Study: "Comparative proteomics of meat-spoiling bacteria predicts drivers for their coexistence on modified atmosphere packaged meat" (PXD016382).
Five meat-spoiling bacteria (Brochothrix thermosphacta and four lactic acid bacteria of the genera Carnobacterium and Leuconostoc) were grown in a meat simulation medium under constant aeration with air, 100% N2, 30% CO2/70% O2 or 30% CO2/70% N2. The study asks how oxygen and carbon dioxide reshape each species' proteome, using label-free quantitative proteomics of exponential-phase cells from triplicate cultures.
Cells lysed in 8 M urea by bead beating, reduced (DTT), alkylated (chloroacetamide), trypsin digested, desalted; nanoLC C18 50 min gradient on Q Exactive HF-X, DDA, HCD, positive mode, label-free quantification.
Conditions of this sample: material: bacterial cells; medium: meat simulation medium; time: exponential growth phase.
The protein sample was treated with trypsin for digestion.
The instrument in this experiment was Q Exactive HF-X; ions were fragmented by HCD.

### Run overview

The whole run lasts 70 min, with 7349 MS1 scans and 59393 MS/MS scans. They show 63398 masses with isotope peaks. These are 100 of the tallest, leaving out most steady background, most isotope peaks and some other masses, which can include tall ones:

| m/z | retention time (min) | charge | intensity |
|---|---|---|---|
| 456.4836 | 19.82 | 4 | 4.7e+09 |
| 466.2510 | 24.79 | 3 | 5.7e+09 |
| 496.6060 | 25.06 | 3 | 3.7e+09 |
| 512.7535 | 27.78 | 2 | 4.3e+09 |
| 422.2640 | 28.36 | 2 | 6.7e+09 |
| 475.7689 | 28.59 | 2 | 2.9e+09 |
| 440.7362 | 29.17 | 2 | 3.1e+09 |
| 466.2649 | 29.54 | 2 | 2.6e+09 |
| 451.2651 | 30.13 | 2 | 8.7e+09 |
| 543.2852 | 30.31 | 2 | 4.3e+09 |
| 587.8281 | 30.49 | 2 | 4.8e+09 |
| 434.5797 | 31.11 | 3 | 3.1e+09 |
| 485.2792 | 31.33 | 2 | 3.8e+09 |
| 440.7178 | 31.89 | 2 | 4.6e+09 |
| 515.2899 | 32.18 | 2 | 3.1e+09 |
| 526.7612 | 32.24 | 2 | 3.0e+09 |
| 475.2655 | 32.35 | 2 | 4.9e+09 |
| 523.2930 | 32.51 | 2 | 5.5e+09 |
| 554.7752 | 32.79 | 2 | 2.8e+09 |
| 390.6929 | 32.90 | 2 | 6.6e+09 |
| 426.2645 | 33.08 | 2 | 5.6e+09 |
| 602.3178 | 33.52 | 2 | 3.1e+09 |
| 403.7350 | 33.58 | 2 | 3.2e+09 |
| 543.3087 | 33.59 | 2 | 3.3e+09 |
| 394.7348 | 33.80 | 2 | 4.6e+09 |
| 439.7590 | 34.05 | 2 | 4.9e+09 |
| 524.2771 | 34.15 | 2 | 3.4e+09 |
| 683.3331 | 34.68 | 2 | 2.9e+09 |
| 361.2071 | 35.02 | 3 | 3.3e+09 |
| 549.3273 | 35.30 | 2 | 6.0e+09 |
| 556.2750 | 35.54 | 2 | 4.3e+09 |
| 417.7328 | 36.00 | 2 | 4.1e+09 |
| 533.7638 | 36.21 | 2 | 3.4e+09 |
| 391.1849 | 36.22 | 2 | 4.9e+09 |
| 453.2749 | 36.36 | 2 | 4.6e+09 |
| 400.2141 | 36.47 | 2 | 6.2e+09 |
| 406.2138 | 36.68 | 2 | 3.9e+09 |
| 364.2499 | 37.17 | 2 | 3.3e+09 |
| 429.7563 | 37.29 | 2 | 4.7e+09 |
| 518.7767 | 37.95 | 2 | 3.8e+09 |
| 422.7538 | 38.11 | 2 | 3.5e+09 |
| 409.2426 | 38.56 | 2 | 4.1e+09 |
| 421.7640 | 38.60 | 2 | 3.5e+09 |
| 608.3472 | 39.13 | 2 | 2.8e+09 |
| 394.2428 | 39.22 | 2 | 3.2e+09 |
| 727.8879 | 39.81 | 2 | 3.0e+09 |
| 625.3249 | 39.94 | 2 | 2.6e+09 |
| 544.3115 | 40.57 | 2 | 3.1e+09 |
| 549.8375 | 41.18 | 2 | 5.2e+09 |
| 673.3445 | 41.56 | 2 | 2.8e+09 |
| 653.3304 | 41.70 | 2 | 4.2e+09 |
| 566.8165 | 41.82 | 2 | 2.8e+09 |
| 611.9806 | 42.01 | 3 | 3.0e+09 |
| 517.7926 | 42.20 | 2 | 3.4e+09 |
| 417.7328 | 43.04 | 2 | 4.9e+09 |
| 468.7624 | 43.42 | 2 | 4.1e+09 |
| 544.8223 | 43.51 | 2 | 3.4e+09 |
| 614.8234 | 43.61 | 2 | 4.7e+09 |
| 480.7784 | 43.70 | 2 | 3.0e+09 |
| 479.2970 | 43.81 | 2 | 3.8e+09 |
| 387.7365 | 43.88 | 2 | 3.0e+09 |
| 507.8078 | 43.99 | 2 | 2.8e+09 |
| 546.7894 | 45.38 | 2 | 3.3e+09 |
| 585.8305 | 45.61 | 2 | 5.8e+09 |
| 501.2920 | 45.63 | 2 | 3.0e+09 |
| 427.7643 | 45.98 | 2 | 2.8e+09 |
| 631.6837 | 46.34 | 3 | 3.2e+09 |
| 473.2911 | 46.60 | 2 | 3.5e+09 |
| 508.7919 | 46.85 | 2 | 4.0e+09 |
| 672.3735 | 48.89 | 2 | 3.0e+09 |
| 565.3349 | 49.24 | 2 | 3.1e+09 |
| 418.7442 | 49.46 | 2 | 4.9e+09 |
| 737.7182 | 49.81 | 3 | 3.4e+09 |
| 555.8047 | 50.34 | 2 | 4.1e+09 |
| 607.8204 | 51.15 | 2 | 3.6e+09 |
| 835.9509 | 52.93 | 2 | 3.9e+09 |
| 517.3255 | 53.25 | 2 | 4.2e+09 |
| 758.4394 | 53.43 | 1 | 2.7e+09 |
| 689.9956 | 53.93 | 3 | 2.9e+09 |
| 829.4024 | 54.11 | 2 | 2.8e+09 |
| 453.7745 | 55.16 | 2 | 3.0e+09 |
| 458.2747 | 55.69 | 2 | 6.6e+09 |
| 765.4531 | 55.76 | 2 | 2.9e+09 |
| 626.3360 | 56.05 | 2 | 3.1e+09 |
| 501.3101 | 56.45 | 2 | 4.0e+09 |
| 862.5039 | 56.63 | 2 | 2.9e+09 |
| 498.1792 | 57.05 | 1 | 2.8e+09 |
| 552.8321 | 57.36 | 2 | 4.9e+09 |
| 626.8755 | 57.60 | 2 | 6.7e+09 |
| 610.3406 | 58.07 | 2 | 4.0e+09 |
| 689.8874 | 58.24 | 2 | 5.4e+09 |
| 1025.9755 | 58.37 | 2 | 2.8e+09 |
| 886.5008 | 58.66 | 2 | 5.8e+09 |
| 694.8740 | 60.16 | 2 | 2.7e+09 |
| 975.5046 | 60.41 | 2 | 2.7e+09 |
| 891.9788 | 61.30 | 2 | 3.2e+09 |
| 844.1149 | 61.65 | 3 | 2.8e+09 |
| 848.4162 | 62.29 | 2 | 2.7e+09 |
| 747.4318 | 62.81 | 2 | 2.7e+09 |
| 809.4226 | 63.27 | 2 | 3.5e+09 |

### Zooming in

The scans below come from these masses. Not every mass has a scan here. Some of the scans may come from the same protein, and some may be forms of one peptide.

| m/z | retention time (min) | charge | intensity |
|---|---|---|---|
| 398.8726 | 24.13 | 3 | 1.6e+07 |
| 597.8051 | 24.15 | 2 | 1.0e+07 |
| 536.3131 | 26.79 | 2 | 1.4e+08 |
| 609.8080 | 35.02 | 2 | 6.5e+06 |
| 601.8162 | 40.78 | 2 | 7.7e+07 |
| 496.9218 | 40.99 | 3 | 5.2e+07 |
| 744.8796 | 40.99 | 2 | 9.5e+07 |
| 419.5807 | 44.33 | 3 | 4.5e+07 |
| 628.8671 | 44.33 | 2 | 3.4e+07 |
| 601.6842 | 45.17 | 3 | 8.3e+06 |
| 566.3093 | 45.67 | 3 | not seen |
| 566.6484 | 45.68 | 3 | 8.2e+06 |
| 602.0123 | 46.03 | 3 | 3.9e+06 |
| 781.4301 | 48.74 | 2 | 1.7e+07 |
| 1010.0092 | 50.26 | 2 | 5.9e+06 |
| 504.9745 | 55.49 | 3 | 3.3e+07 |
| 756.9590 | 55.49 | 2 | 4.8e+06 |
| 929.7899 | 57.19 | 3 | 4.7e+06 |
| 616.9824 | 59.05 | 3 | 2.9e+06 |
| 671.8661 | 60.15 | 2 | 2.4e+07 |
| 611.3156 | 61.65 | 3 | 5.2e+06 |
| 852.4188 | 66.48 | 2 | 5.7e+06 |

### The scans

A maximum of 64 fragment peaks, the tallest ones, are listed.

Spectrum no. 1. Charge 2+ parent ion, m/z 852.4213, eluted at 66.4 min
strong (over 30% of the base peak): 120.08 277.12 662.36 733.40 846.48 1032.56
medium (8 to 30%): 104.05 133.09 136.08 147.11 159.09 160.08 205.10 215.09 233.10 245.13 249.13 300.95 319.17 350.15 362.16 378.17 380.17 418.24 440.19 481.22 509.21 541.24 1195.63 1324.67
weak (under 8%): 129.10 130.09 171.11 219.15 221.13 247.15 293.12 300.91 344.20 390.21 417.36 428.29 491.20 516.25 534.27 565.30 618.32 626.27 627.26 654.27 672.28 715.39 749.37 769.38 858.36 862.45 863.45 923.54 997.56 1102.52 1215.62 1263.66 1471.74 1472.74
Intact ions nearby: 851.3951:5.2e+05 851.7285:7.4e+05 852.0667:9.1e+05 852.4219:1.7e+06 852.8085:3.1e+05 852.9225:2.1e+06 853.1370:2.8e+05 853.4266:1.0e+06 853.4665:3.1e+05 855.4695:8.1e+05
Matched peaks: 104.05: M immonium; 120.08: F immonium; 129.10: y1-H2O; 130.09: y1-NH3; 136.08: Y immonium; 147.11: y1; 159.09: W immonium; 205.10: a2; 215.09: b2-H2O; 219.15: internal FV-CO; 221.13: internal TF-CO; 233.10: b2; 245.13: internal PF; 247.15: internal FV; 249.13: internal TF; 277.12: internal FE; 293.12: internal EY; 319.17: y3; 344.20: internal PFV; 350.15: internal YW; 362.16: b3-H2O; 378.17: internal TFE; 380.17: b3; 418.24: y4; 440.19: internal FEY; 481.22: a4; 491.20: b4-H2O; 509.21: b4; 516.25: internal PFVGD; 541.24: internal TFEY; 565.30: y5; 654.27: b5-H2O; 662.36: y6; 672.28: b5; 715.39: y7-H2O; 733.40: y7; 846.48: y8; 858.36: b6; 1032.56: y9; 1195.63: y10; 1324.67: y11; 1471.74: y12; 1472.74: y12 isotope
Suggested sequence: MTFEYWLAPFVGDK 99%
Source protein: 16S rRNA (cytosine(967)-C(5))-methyltransferase (rsmB, A0A9Q3SZ48)

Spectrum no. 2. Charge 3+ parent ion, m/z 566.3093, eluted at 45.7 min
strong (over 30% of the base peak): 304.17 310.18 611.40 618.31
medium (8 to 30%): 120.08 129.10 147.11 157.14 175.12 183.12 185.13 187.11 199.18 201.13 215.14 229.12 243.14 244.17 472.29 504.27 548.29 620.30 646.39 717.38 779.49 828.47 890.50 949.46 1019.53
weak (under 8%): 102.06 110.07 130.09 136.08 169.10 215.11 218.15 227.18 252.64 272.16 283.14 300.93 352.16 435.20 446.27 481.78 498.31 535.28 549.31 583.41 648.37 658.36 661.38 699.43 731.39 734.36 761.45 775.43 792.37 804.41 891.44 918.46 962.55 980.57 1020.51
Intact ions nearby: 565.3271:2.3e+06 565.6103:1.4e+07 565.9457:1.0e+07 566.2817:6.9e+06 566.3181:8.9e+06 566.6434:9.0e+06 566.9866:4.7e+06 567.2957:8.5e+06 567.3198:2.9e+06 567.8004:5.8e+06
Matched peaks: 102.06: E immonium; 110.07: H immonium; 120.08: F immonium; 129.10: y1-H2O; 130.09: y1-NH3; 147.11: y1; 201.13: y2-NH3; 218.15: y2; 446.27: y4; 548.29: b5; 646.39: y6; 661.38: b6; 731.39: b13-H2O++; 775.43: y7; 1019.53: y9-NH3
Suggested sequence: IPEHAIFNESIEVAK 99%
Source protein: 16S rRNA (cytosine(967)-C(5))-methyltransferase (rsmB, A0A9Q3SZ48)

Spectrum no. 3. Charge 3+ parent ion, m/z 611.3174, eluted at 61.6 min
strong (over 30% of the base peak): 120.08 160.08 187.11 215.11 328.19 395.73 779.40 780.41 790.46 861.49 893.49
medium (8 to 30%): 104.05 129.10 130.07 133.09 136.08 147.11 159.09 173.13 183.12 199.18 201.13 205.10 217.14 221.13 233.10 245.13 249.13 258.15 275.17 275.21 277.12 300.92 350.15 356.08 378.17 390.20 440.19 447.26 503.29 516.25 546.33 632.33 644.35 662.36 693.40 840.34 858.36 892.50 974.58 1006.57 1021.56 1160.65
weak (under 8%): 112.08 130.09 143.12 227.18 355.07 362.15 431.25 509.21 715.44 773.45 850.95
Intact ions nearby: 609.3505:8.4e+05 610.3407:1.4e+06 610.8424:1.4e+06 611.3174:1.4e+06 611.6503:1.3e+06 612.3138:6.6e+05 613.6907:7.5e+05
Compared with scan 1, the neutral mass is about 128.10 Da heavier. Recurring here: that scan's b2, b4, b6 and y1. Moved by the same mass: scan 1's y3 to 447.26 (y4 here), y4 to 546.33 (y5 here), y5 to 693.40 (y6 here), y6 to 790.46 (y7 here), y7 to 861.49 (y8 here).
Matched peaks: 104.05: M immonium; 120.08: F immonium; 129.10: y1-H2O; 130.09: y1-NH3; 136.08: Y immonium; 147.11: y1; 159.09: W immonium; 187.11: y3-NH3++; 205.10: a2; 217.14: internal PF-CO; 221.13: internal TF-CO; 233.10: b2; 245.13: internal PF; 249.13: internal TF; 275.21: y2; 277.12: internal FE; 350.15: internal YW; 362.15: b3-H2O; 378.17: internal TFE; 395.73: y7++; 431.25: y8++; 440.19: internal FEY; 447.26: y4; 509.21: b4; 516.25: internal PFVGD; 546.33: y5; 644.35: internal PFVGDK; 662.36: y11++; 693.40: y6; 790.46: y7; 840.34: b6-H2O; 850.95: y14++; 858.36: b6; 861.49: y8; 974.58: y9; 1160.65: y10
Suggested sequence: MTFEYWLAPFVGDKK 99%
Source protein: 16S rRNA (cytosine(967)-C(5))-methyltransferase (rsmB, A0A9Q3SZ48)
Apparently also in the isolation window: DVLLFELDQK/2 at m/z 610.34, with 215.11: b2; 275.17: y2; 328.19: b3; 390.20: y3; 503.29: y4; 632.33: y5; 779.40: y6

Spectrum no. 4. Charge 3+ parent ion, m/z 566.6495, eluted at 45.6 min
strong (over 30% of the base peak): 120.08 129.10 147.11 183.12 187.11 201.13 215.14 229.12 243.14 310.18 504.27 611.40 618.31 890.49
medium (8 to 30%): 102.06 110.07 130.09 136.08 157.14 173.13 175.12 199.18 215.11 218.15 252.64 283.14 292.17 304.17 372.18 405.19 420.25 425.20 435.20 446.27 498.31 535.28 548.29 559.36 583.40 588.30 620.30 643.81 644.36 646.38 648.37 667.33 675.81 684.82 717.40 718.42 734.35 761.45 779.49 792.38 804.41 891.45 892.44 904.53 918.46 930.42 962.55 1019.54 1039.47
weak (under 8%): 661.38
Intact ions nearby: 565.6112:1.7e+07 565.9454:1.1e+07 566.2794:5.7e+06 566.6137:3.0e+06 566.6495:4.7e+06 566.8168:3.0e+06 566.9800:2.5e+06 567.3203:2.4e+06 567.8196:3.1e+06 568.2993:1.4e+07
Matched peaks: 102.06: E immonium; 110.07: H immonium; 120.08: F immonium; 129.10: y1-H2O; 130.09: y1-NH3; 147.11: y1; 201.13: y2-NH3; 218.15: y2; 446.27: y4; 548.29: b5; 559.36: y5; 646.38: y6; 661.38: b6
Suggested sequence: IPEHAIFNESIEVAK via the M+1 peak 90%
Source protein: 16S rRNA (cytosine(967)-C(5))-methyltransferase (rsmB, A0A9Q3SZ48)

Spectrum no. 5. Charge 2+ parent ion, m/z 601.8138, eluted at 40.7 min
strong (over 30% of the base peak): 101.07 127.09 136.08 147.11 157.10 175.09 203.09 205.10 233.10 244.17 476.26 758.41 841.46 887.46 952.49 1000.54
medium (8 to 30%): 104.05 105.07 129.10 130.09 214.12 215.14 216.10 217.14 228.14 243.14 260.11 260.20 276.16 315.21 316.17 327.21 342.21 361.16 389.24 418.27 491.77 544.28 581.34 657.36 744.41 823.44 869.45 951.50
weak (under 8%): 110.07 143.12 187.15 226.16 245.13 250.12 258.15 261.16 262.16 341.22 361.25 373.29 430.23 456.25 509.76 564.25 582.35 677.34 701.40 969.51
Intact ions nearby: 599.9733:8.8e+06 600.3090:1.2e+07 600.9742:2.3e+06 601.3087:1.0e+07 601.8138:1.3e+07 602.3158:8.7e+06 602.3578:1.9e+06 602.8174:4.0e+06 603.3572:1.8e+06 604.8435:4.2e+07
Matched peaks: 104.05: M immonium; 129.10: y1-H2O; 130.09: y1-NH3; 147.11: y1; 175.09: a2; 203.09: b2; 226.16: y2-H2O; 244.17: y2; 315.21: y3; 316.17: b3; 430.23: y4; 491.77: y9-H2O++; 544.28: y5; 657.36: y6; 758.41: y7; 869.45: y8-H2O; 887.46: y8; 1000.54: y9
Suggested sequence: AMLETINDAPK 99%
Source protein: 16S rRNA (cytosine(967)-C(5))-methyltransferase (rsmB, A0A9Q3SZ48)
Apparently also in the isolation window: TMQPYYGTLK/2 at m/z 601.31, with 233.10: b2; 260.20: y2; 361.16: b3; 361.25: y3; 418.27: y4; 581.34: y5; 744.41: y6; 841.46: y7

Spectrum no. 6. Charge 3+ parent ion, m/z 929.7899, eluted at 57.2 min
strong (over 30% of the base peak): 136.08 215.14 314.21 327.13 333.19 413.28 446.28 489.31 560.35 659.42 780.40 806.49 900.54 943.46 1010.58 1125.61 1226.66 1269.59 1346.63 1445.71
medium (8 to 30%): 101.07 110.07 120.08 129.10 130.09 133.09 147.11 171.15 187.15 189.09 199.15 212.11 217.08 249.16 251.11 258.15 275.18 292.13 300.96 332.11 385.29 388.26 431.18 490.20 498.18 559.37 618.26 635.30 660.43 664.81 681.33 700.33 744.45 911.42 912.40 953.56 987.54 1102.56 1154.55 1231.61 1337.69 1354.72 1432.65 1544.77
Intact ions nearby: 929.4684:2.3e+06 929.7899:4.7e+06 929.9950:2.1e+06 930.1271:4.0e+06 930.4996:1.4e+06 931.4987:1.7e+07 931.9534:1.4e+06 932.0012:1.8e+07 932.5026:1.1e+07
Matched peaks: 101.07: Q immonium; 110.07: H immonium; 120.08: F immonium; 129.10: y1-H2O; 130.09: y1-NH3; 136.08: Y immonium; 147.11: y1; 187.15: internal TL-CO; 189.09: a2; 212.11: internal PN; 215.14: internal TL; 217.08: b2; 258.15: y2-NH3; 275.18: y2; 292.13: internal YQ; 327.13: internal PND; 332.11: b3; 388.26: y3; 431.18: b4; 489.31: y4; 490.20: internal YPND; 560.35: y5; 618.26: internal PNDYQ; 635.30: b11++; 659.42: y6; 681.33: b6; 780.40: b7; 806.49: y7; 943.46: b8; 953.56: y8; 1010.58: y9; 1125.61: y10; 1154.55: b10; 1226.66: y11; 1269.59: b11; 1337.69: y12-NH3; 1354.72: y12; 1432.65: b12
Suggested sequence: SEDVLHVYPNDYQTDGFFVATLQK via the M+1 peak 90%; alternatively SEDVLHVYPNDYQ(+0.98)TDGFFVATLQK 5%
Source protein: 16S rRNA (cytosine(967)-C(5))-methyltransferase (rsmB, A0A9Q3SZ48)

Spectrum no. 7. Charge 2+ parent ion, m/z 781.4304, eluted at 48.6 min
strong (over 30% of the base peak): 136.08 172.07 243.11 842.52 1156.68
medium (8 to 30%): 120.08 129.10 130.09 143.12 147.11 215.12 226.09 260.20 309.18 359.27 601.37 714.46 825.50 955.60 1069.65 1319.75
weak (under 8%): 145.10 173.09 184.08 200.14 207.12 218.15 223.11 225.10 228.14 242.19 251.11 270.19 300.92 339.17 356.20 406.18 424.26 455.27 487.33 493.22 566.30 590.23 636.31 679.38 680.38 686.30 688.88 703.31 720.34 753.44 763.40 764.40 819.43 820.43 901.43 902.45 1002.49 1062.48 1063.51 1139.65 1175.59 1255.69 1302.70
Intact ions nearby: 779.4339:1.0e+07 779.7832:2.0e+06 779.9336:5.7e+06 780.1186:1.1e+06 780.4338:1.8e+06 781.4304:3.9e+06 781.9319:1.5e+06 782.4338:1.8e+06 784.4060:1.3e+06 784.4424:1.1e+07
Matched peaks: 129.10: y1-H2O; 130.09: y1-NH3; 136.08: Y immonium; 147.11: y1; 172.07: b2; 200.14: internal NL-CO; 215.12: a3; 223.11: internal YS-CO; 225.10: b3-H2O; 226.09: b3-NH3; 228.14: internal NL; 242.19: y2-H2O; 243.11: b3; 251.11: internal YS; 260.20: y2; 356.20: internal NLQ; 359.27: y3; 406.18: b4; 455.27: internal LNQV; 487.33: y4; 493.22: b5; 590.23: b6-NH3; 601.37: y5; 703.31: b7-NH3; 714.46: y6; 720.34: b7; 825.50: y7-NH3; 842.52: y7; 955.60: y8; 1069.65: y9; 1139.65: y10-NH3; 1156.68: y10; 1319.75: y11
Suggested sequence: NGAYSNLQLNQVIK 99%
Source protein: 16S rRNA (cytosine(967)-C(5))-methyltransferase (rsmB, A0A9Q3SZ48)

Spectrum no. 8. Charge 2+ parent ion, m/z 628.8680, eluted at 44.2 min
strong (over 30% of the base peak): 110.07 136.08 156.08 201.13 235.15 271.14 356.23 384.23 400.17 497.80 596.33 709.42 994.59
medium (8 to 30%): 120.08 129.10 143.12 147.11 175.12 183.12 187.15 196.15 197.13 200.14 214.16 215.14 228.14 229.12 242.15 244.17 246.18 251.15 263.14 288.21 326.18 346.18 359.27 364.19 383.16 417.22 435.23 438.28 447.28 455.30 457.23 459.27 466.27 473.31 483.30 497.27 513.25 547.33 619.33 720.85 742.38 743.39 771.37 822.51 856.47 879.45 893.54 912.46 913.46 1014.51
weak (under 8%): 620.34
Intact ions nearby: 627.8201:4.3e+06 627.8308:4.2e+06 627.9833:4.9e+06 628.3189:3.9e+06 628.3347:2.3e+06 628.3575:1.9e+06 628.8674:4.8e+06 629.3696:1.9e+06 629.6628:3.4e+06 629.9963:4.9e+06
Matched peaks: 110.07: H immonium; 136.08: Y immonium; 175.12: y1; 235.15: a2; 263.14: b2; 346.18: b3-H2O; 364.19: b3; 417.22: b4-H2O; 435.23: b4; 447.28: y8++; 459.27: y4; 497.80: y9++; 547.33: y10++; 596.33: y5; 709.42: y6; 822.51: y7; 893.54: y8; 994.59: y9
Suggested sequence: YVTAILHNIGR 99%
Source protein: 16S rRNA (cytosine(967)-C(5))-methyltransferase (rsmB, A0A9Q3SZ48)

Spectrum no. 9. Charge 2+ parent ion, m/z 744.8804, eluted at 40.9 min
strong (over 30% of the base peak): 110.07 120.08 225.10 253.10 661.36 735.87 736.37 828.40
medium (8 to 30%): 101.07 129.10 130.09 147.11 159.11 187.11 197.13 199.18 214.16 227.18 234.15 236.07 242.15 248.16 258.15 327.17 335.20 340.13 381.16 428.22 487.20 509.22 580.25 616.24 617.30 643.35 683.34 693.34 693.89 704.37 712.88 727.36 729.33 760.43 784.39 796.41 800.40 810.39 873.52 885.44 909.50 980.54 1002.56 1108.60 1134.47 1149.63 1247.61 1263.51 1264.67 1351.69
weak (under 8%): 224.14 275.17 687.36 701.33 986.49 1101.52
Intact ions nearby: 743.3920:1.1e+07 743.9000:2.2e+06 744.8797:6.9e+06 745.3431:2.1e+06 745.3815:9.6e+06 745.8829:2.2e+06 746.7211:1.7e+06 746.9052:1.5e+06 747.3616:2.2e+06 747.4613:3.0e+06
Matched peaks: 101.07: Q immonium; 110.07: H immonium; 120.08: F immonium; 129.10: y1-H2O; 130.09: y1-NH3; 147.11: y1; 197.13: internal VP; 225.10: b2; 234.15: y2; 327.17: internal PTQ; 335.20: y3; 340.13: b3; 428.22: internal PTQT; 487.20: b4; 616.24: b5; 643.35: y6-H2O; 661.36: y6; 701.33: a6; 729.33: b6; 735.87: parent-H2O++; 736.37: parent-H2O++ isotope; 760.43: y7; 810.39: b7-H2O; 828.40: b7; 873.52: y8; 1002.56: y9; 1149.63: y10; 1351.69: y12
Suggested sequence: HSDFELVPTQTSK 99%
Source protein: 16S rRNA (cytosine(967)-C(5))-methyltransferase (rsmB, A0A9Q3SZ48)
Apparently also in the isolation window: QLFNTTTASYNTK/2 at m/z 744.88, with 242.15: b2; 248.16: y2; 683.34: y6; 784.39: y7; 885.44: y8; 986.49: y9; 1247.61: y11

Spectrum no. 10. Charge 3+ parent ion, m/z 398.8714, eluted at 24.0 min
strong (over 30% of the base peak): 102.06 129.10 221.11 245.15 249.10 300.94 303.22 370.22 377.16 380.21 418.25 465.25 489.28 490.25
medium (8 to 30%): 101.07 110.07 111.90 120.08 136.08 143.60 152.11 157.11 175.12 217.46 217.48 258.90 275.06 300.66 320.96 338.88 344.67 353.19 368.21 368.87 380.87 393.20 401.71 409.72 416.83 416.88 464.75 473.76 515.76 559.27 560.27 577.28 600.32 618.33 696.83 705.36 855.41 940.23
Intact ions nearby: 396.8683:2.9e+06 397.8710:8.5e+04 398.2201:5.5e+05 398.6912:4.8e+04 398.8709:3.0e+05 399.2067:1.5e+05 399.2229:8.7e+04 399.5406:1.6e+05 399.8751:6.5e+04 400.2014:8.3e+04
Matched peaks: 101.07: Q immonium; 102.06: E immonium; 110.07: H immonium; 143.60: y2-NH3++; 152.11: y2++; 157.11: y1-H2O; 175.12: y1; 221.11: a2; 245.15: y4++; 249.10: b2; 300.66: y5-H2O++; 303.22: y2; 344.67: y6-NH3++; 353.19: y6++; 377.16: b3; 393.20: parent-NH3+++; 409.72: y7++; 418.25: y3; 464.75: y8-H2O++; 465.25: y8-NH3++; 473.76: y8++; 489.28: y4; 490.25: b4; 559.27: b5-H2O; 577.28: b5; 600.32: y5-H2O; 618.33: y5; 705.36: y6
Suggested sequence: (-17.03)-QHQLSEADKR 99%
Source protein: 16S rRNA (cytosine(967)-C(5))-methyltransferase (rsmB, A0A9Q3SZ48)

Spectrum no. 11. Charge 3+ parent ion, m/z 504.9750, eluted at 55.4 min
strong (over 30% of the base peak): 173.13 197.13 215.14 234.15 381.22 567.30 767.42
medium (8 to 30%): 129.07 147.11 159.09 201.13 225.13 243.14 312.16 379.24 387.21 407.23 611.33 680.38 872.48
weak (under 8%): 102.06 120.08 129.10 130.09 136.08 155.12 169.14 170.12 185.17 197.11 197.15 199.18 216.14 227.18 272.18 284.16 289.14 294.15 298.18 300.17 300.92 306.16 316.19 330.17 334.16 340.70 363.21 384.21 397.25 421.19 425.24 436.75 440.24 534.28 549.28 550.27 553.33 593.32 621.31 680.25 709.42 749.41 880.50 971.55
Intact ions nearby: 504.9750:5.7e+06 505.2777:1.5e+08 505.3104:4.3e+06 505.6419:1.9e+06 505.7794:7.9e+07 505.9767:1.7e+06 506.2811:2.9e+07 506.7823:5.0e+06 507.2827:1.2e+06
Matched peaks: 136.08: Y immonium; 199.18: a2; 227.18: b2; 436.75: y7++; 440.24: y3; 553.33: y4; 709.42: y6; 872.48: y7; 971.55: y8
Suggested sequence: LLTTLVYGVIQHR 90%
Source protein: 16S rRNA (cytosine(967)-C(5))-methyltransferase (rsmB, A0A9Q3SZ48)
Apparently also in the isolation window: EISLWFSK/2 at m/z 505.28, with 147.11: y1; 234.15: y2; 243.14: b2; 330.17: b3; 381.22: y3; 567.30: y4; 680.38: y5; 767.42: y6; 880.50: y7

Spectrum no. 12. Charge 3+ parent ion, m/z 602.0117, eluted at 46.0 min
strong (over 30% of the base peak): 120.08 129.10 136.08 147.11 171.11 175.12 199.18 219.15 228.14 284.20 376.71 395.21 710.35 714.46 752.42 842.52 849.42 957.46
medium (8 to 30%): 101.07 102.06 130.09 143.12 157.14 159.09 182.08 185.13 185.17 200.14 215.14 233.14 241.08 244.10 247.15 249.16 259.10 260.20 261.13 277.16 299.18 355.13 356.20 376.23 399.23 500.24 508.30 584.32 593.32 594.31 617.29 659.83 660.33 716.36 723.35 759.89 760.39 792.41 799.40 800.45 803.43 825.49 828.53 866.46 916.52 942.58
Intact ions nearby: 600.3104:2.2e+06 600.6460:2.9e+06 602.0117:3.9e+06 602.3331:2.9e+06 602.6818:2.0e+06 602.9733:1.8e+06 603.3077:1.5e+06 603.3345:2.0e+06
Relative to scan 7, this peptide measures about 242.17 Da heavier. Shared peaks include scan 7's y1, y2, y6 and y7.
Matched peaks: 101.07: Q immonium; 129.10: y1-H2O; 130.09: y1-NH3; 136.08: Y immonium; 147.11: y1; 244.10: internal N(+0.98)GA; 260.20: y2; 356.20: internal NLQ; 593.32: b11-H2O++; 714.46: y6; 825.49: y7-NH3; 842.52: y7; 849.42: b8
Suggested sequence: IKN(+0.98)GAYSNLQLNQVIK 70%; alternatively IKNGAYSN(+0.98)LQLNQVIK 15%; alternatively another sequence or form 15%
Source protein: 16S rRNA (cytosine(967)-C(5))-methyltransferase (rsmB, A0A9Q3SZ48)

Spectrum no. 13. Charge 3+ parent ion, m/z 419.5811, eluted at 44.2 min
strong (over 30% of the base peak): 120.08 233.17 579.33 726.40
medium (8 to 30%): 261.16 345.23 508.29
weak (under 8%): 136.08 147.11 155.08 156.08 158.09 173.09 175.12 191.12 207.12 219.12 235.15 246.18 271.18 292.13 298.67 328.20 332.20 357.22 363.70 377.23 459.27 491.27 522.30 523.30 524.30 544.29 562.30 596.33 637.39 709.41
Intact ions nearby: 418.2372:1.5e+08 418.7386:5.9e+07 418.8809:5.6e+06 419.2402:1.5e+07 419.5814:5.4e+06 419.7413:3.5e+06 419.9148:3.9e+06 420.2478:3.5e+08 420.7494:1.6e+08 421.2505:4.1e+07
The same neutral mass as scan 8, in a different charge state and at about the same time. Shared peaks include scan 8's y1, y4 and y5.
Matched peaks: 136.08: Y immonium; 158.09: y1-NH3; 175.12: y1; 235.15: a2; 298.67: y5++; 328.20: y3-NH3; 345.23: y3; 459.27: y4; 596.33: y5
Suggested sequence: YVTAILHNIGR 90%
Source protein: 16S rRNA (cytosine(967)-C(5))-methyltransferase (rsmB, A0A9Q3SZ48)
Apparently also in the isolation window: IFAYGIR/2 at m/z 420.25, with 261.16: b2; 332.20: b3; 508.29: y4; 579.33: y5; 726.40: y6

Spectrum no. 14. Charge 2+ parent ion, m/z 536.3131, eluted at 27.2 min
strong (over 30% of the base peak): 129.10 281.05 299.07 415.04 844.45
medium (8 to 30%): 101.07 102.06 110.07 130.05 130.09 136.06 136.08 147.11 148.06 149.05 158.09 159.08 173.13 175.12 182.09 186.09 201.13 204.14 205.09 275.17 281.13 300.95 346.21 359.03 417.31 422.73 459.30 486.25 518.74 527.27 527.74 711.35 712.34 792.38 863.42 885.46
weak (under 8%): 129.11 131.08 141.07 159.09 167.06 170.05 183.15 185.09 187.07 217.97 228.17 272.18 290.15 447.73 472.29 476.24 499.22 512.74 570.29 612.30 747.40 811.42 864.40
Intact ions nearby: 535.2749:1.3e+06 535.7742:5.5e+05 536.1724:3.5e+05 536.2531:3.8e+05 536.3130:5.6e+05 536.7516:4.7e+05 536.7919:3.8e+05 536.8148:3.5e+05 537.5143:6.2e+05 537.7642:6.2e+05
Matched peaks: 101.07: Q immonium; 102.06: E immonium; 129.10: y1-H2O; 130.09: y1-NH3; 147.11: y1; 228.17: b2; 275.17: y2; 422.73: y7++; 747.40: y6; 844.45: y7
Suggested sequence: KVPTEIEQK 90%
Source protein: 16S rRNA (cytosine(967)-C(5))-methyltransferase (rsmB, A0A9Q3SZ48)

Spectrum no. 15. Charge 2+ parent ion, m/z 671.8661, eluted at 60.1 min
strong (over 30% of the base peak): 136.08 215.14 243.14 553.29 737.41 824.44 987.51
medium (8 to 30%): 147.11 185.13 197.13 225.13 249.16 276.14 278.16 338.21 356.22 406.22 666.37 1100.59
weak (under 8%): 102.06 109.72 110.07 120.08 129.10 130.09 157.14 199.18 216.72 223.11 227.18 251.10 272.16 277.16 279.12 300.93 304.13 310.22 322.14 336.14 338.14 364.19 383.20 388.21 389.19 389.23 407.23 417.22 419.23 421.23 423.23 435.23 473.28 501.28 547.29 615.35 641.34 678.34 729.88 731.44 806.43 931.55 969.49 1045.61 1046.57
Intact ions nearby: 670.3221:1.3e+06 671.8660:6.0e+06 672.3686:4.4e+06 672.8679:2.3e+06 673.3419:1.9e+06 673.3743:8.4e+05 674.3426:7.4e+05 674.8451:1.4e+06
Matched peaks: 102.06: a1; 120.08: F immonium; 129.10: y1-H2O; 130.09: y1-NH3; 136.08: Y immonium; 147.11: y1; 157.14: internal AI-CO; 185.13: internal AI; 199.18: internal LL-CO; 215.14: a2; 223.11: internal YS-CO; 225.13: b2-H2O; 227.18: internal LL; 243.14: b2; 251.10: internal YS; 272.16: internal SAI; 276.14: internal FQ; 278.16: y2; 304.13: internal YSA-H2O; 322.14: internal YSA; 338.21: b3-H2O; 356.22: b3; 364.19: internal LYS; 388.21: y3-H2O; 389.19: y3-NH3; 406.22: y3; 419.23: internal SAIF; 435.23: internal LYSA; 501.28: b4-H2O; 553.29: y4; 666.37: y5; 737.41: y6; 806.43: y7-H2O; 824.44: y7; 969.49: y8-H2O; 987.51: y8; 1100.59: y9
Suggested sequence: ELLYSAIFQMK 99%
Source protein: 16S rRNA (cytosine(967)-C(5))-methyltransferase (rsmB, A0A9Q3SZ48)

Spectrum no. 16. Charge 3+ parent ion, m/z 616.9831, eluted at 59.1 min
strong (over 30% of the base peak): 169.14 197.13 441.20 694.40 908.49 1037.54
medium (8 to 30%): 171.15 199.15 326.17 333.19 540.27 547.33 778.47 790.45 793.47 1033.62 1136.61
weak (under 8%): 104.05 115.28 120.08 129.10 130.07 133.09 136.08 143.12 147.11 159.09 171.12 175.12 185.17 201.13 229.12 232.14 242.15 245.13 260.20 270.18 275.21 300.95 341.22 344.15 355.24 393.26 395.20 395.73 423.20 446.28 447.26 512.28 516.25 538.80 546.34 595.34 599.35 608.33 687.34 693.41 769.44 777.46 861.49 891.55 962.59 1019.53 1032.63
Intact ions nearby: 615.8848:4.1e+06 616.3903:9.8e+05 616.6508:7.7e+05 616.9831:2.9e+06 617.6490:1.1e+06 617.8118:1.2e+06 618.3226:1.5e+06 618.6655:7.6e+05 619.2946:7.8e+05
Matched peaks: 104.05: M immonium; 120.08: F immonium; 129.10: y1-H2O; 136.08: Y immonium; 147.11: y1; 159.09: W immonium; 275.21: y2; 395.73: y7++; 447.26: y4; 546.34: y5; 693.41: y6; 790.45: y7; 861.49: y8
Suggested sequence: M(+15.99)TFEYWLAPFVGDKK via the M+1 peak 55%; alternatively MTFEYW(+15.99)LAPFVGDKK via the M+1 peak 20%; alternatively another sequence or form 25%
Source protein: 16S rRNA (cytosine(967)-C(5))-methyltransferase (rsmB, A0A9Q3SZ48), if the peptide is right

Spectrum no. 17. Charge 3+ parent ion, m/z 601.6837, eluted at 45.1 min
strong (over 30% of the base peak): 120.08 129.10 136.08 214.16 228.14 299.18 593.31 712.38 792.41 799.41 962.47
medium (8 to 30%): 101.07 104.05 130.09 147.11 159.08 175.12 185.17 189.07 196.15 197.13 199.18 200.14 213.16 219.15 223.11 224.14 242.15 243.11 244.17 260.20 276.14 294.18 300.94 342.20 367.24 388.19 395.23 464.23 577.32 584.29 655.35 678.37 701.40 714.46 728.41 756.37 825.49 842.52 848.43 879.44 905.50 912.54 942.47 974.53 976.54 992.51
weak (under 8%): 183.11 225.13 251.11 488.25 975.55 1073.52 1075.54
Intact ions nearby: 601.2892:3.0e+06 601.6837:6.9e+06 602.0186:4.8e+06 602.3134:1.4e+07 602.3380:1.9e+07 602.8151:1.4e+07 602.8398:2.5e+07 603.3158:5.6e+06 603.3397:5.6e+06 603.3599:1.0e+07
Against scan 7, this peptide measures about 241.18 Da heavier. Recurring here: scan 7's y1, y2, y6 and y7.
Matched peaks: 101.07: Q immonium; 129.10: y1-H2O; 130.09: y1-NH3; 136.08: Y immonium; 147.11: y1; 243.11: internal NGA; 244.17: y4++; 260.20: y2; 714.46: y6; 825.49: y7-NH3; 842.52: y7; 848.43: b8
Suggested sequence: IKNGAYSNLQLNQVIK 90%
Source protein: 16S rRNA (cytosine(967)-C(5))-methyltransferase (rsmB, A0A9Q3SZ48)
Apparently also in the isolation window: LNALNTIAM(+15.99)AR/2 at m/z 602.34, with 175.12: y1; 228.14: b2; 299.18: b3; 464.23: y4; 577.32: y5; 678.37: y6; 792.41: y7; 905.50: y8; 976.54: y9

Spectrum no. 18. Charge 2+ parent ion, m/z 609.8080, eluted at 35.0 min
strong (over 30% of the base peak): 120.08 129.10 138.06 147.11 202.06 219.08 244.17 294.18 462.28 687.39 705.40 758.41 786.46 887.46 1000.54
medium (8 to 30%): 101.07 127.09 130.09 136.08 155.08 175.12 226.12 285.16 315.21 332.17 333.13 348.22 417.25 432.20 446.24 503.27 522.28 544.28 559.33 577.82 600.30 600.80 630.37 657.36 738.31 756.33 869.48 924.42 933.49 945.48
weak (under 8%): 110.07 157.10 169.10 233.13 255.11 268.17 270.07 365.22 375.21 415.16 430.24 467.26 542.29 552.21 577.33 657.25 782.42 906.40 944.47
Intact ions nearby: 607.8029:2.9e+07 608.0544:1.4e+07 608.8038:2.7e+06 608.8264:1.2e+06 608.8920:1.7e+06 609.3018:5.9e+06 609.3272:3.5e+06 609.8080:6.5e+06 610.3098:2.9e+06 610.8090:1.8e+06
Relative to scan 5, the neutral mass is about 15.99 Da heavier. Shared peaks include scan 5's y2, y3, y4, y5, y6, y7, y8 and y9. Shifted by that mass: scan 5's b2 to 219.08, b3 to 332.17.
Matched peaks: 129.10: y1-H2O; 130.09: y1-NH3; 147.11: y1; 155.08: b2-CH4SO; 219.08: b2; 244.17: y2; 268.17: b3-CH4SO; 315.21: y3; 332.17: b3; 430.24: y4; 544.28: y5; 577.82: parent-CH4SO++; 600.80: parent-H2O++; 657.36: y6; 758.41: y7; 887.46: y8; 1000.54: y9
Suggested sequence: AM(+15.99)LETINDAPK 90%
Source protein: 16S rRNA (cytosine(967)-C(5))-methyltransferase (rsmB, A0A9Q3SZ48)

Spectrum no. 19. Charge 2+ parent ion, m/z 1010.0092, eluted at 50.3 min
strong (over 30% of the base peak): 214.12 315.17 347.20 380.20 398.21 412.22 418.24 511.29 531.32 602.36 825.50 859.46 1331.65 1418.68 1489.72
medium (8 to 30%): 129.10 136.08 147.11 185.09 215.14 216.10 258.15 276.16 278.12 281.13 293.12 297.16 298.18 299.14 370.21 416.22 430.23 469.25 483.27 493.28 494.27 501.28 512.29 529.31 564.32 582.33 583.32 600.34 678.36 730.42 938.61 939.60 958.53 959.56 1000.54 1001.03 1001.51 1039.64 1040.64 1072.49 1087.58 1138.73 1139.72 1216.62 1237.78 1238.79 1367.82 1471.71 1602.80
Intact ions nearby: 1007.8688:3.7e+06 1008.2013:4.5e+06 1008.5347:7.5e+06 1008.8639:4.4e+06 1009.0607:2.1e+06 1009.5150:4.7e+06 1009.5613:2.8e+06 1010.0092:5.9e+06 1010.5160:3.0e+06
Matched peaks: 129.10: y1-H2O; 147.11: y1; 214.12: b2; 215.14: internal TL; 216.10: internal NT; 258.15: y2-H2O; 276.16: y2; 297.16: b3-H2O; 315.17: b3; 347.20: y3; 398.21: b4-H2O; 416.22: b4; 418.24: y4; 430.23: internal NTTL; 511.29: b5-H2O; 529.31: b5; 531.32: y5; 582.33: b6-H2O; 583.32: b6-NH3; 600.34: b6; 602.36: y6; 730.42: y7; 859.46: y8; 958.53: y9; 1087.58: y10; 1216.62: y11; 1331.65: y12; 1418.68: y13; 1471.71: y14-H2O; 1489.72: y14; 1602.80: y15
Suggested sequence: VNTTLASDEEVEQALAAEK via the M+1 peak 99%
Source protein: 16S rRNA (cytosine(967)-C(5))-methyltransferase (rsmB, A0A9Q3SZ48)

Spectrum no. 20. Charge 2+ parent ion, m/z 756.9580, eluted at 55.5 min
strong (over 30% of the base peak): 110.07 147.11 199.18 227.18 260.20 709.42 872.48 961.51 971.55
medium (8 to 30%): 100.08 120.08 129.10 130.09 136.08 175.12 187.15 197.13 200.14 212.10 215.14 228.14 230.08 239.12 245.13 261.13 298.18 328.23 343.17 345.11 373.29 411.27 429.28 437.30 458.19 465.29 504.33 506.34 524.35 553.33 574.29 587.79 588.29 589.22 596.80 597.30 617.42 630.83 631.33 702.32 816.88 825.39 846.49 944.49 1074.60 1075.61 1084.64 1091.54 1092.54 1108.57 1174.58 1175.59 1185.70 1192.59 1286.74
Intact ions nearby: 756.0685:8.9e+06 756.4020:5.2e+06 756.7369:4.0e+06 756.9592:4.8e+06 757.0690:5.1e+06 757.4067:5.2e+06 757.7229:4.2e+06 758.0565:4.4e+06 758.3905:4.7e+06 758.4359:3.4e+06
The same neutral mass as scan 11, at another charge and at about the same time. The peaks in common include that scan's b2, y4, y6, y7 and y8.
Matched peaks: 110.07: H immonium; 136.08: Y immonium; 175.12: y1; 199.18: a2; 227.18: b2; 328.23: b3; 411.27: b4-H2O; 429.28: b4; 524.35: b5-H2O; 553.33: y4; 709.42: y6; 872.48: y7; 971.55: y8; 1084.64: y9; 1286.74: y11
Suggested sequence: LLTTLVYGVIQHR 99%
Source protein: 16S rRNA (cytosine(967)-C(5))-methyltransferase (rsmB, A0A9Q3SZ48)

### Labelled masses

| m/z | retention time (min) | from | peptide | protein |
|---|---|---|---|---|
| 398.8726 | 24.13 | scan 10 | (-17.03)-QHQLSEADKR | rsmB |
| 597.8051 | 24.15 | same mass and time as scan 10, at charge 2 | (-17.03)-QHQLSEADKR | rsmB |
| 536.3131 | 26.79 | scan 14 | KVPTEIEQK | rsmB |
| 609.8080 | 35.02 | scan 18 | AM(+15.99)LETINDAPK | rsmB |
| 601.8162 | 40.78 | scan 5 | AMLETINDAPK | rsmB |
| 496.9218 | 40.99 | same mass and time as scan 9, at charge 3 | HSDFELVPTQTSK | rsmB |
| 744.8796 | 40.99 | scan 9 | HSDFELVPTQTSK | rsmB |
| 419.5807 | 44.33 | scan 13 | YVTAILHNIGR | rsmB |
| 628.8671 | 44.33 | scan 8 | YVTAILHNIGR | rsmB |
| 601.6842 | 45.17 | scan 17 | IKNGAYSNLQLNQVIK | rsmB |
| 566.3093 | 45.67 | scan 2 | IPEHAIFNESIEVAK | rsmB |
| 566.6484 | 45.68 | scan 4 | IPEHAIFNESIEVAK via the M+1 peak | rsmB |
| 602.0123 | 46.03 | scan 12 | IKN(+0.98)GAYSNLQLNQVIK (site uncertain) | rsmB |
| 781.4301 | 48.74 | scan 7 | NGAYSNLQLNQVIK | rsmB |
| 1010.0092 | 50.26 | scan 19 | VNTTLASDEEVEQALAAEK via the M+1 peak | rsmB |
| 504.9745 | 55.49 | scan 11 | LLTTLVYGVIQHR | rsmB |
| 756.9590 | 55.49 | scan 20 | LLTTLVYGVIQHR | rsmB |
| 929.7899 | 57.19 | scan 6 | SEDVLHVYPNDYQTDGFFVATLQK via the M+1 peak | rsmB |
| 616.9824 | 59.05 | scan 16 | M(+15.99)TFEYWLAPFVGDKK via the M+1 peak (uncertain) | rsmB, if the peptide is right |
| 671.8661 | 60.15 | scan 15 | ELLYSAIFQMK | rsmB |
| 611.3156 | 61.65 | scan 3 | MTFEYWLAPFVGDKK | rsmB |
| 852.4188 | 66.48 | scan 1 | MTFEYWLAPFVGDK | rsmB |

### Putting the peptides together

- Scans 1, 2, 3, 4, 5, 6, 7, 8, 9, 10, 11, 12, 13, 14, 15, 17, 18, 19 and 20: 14 peptides of 16S rRNA (cytosine(967)-C(5))-methyltransferase (rsmB, A0A9Q3SZ48). These scans cover residues 22-75, 82-92, 97-111, 121-131, 172-182, 187-205, 318-326, 404-416 and 423-446 of its 453 residues. Scan 16 may belong here too.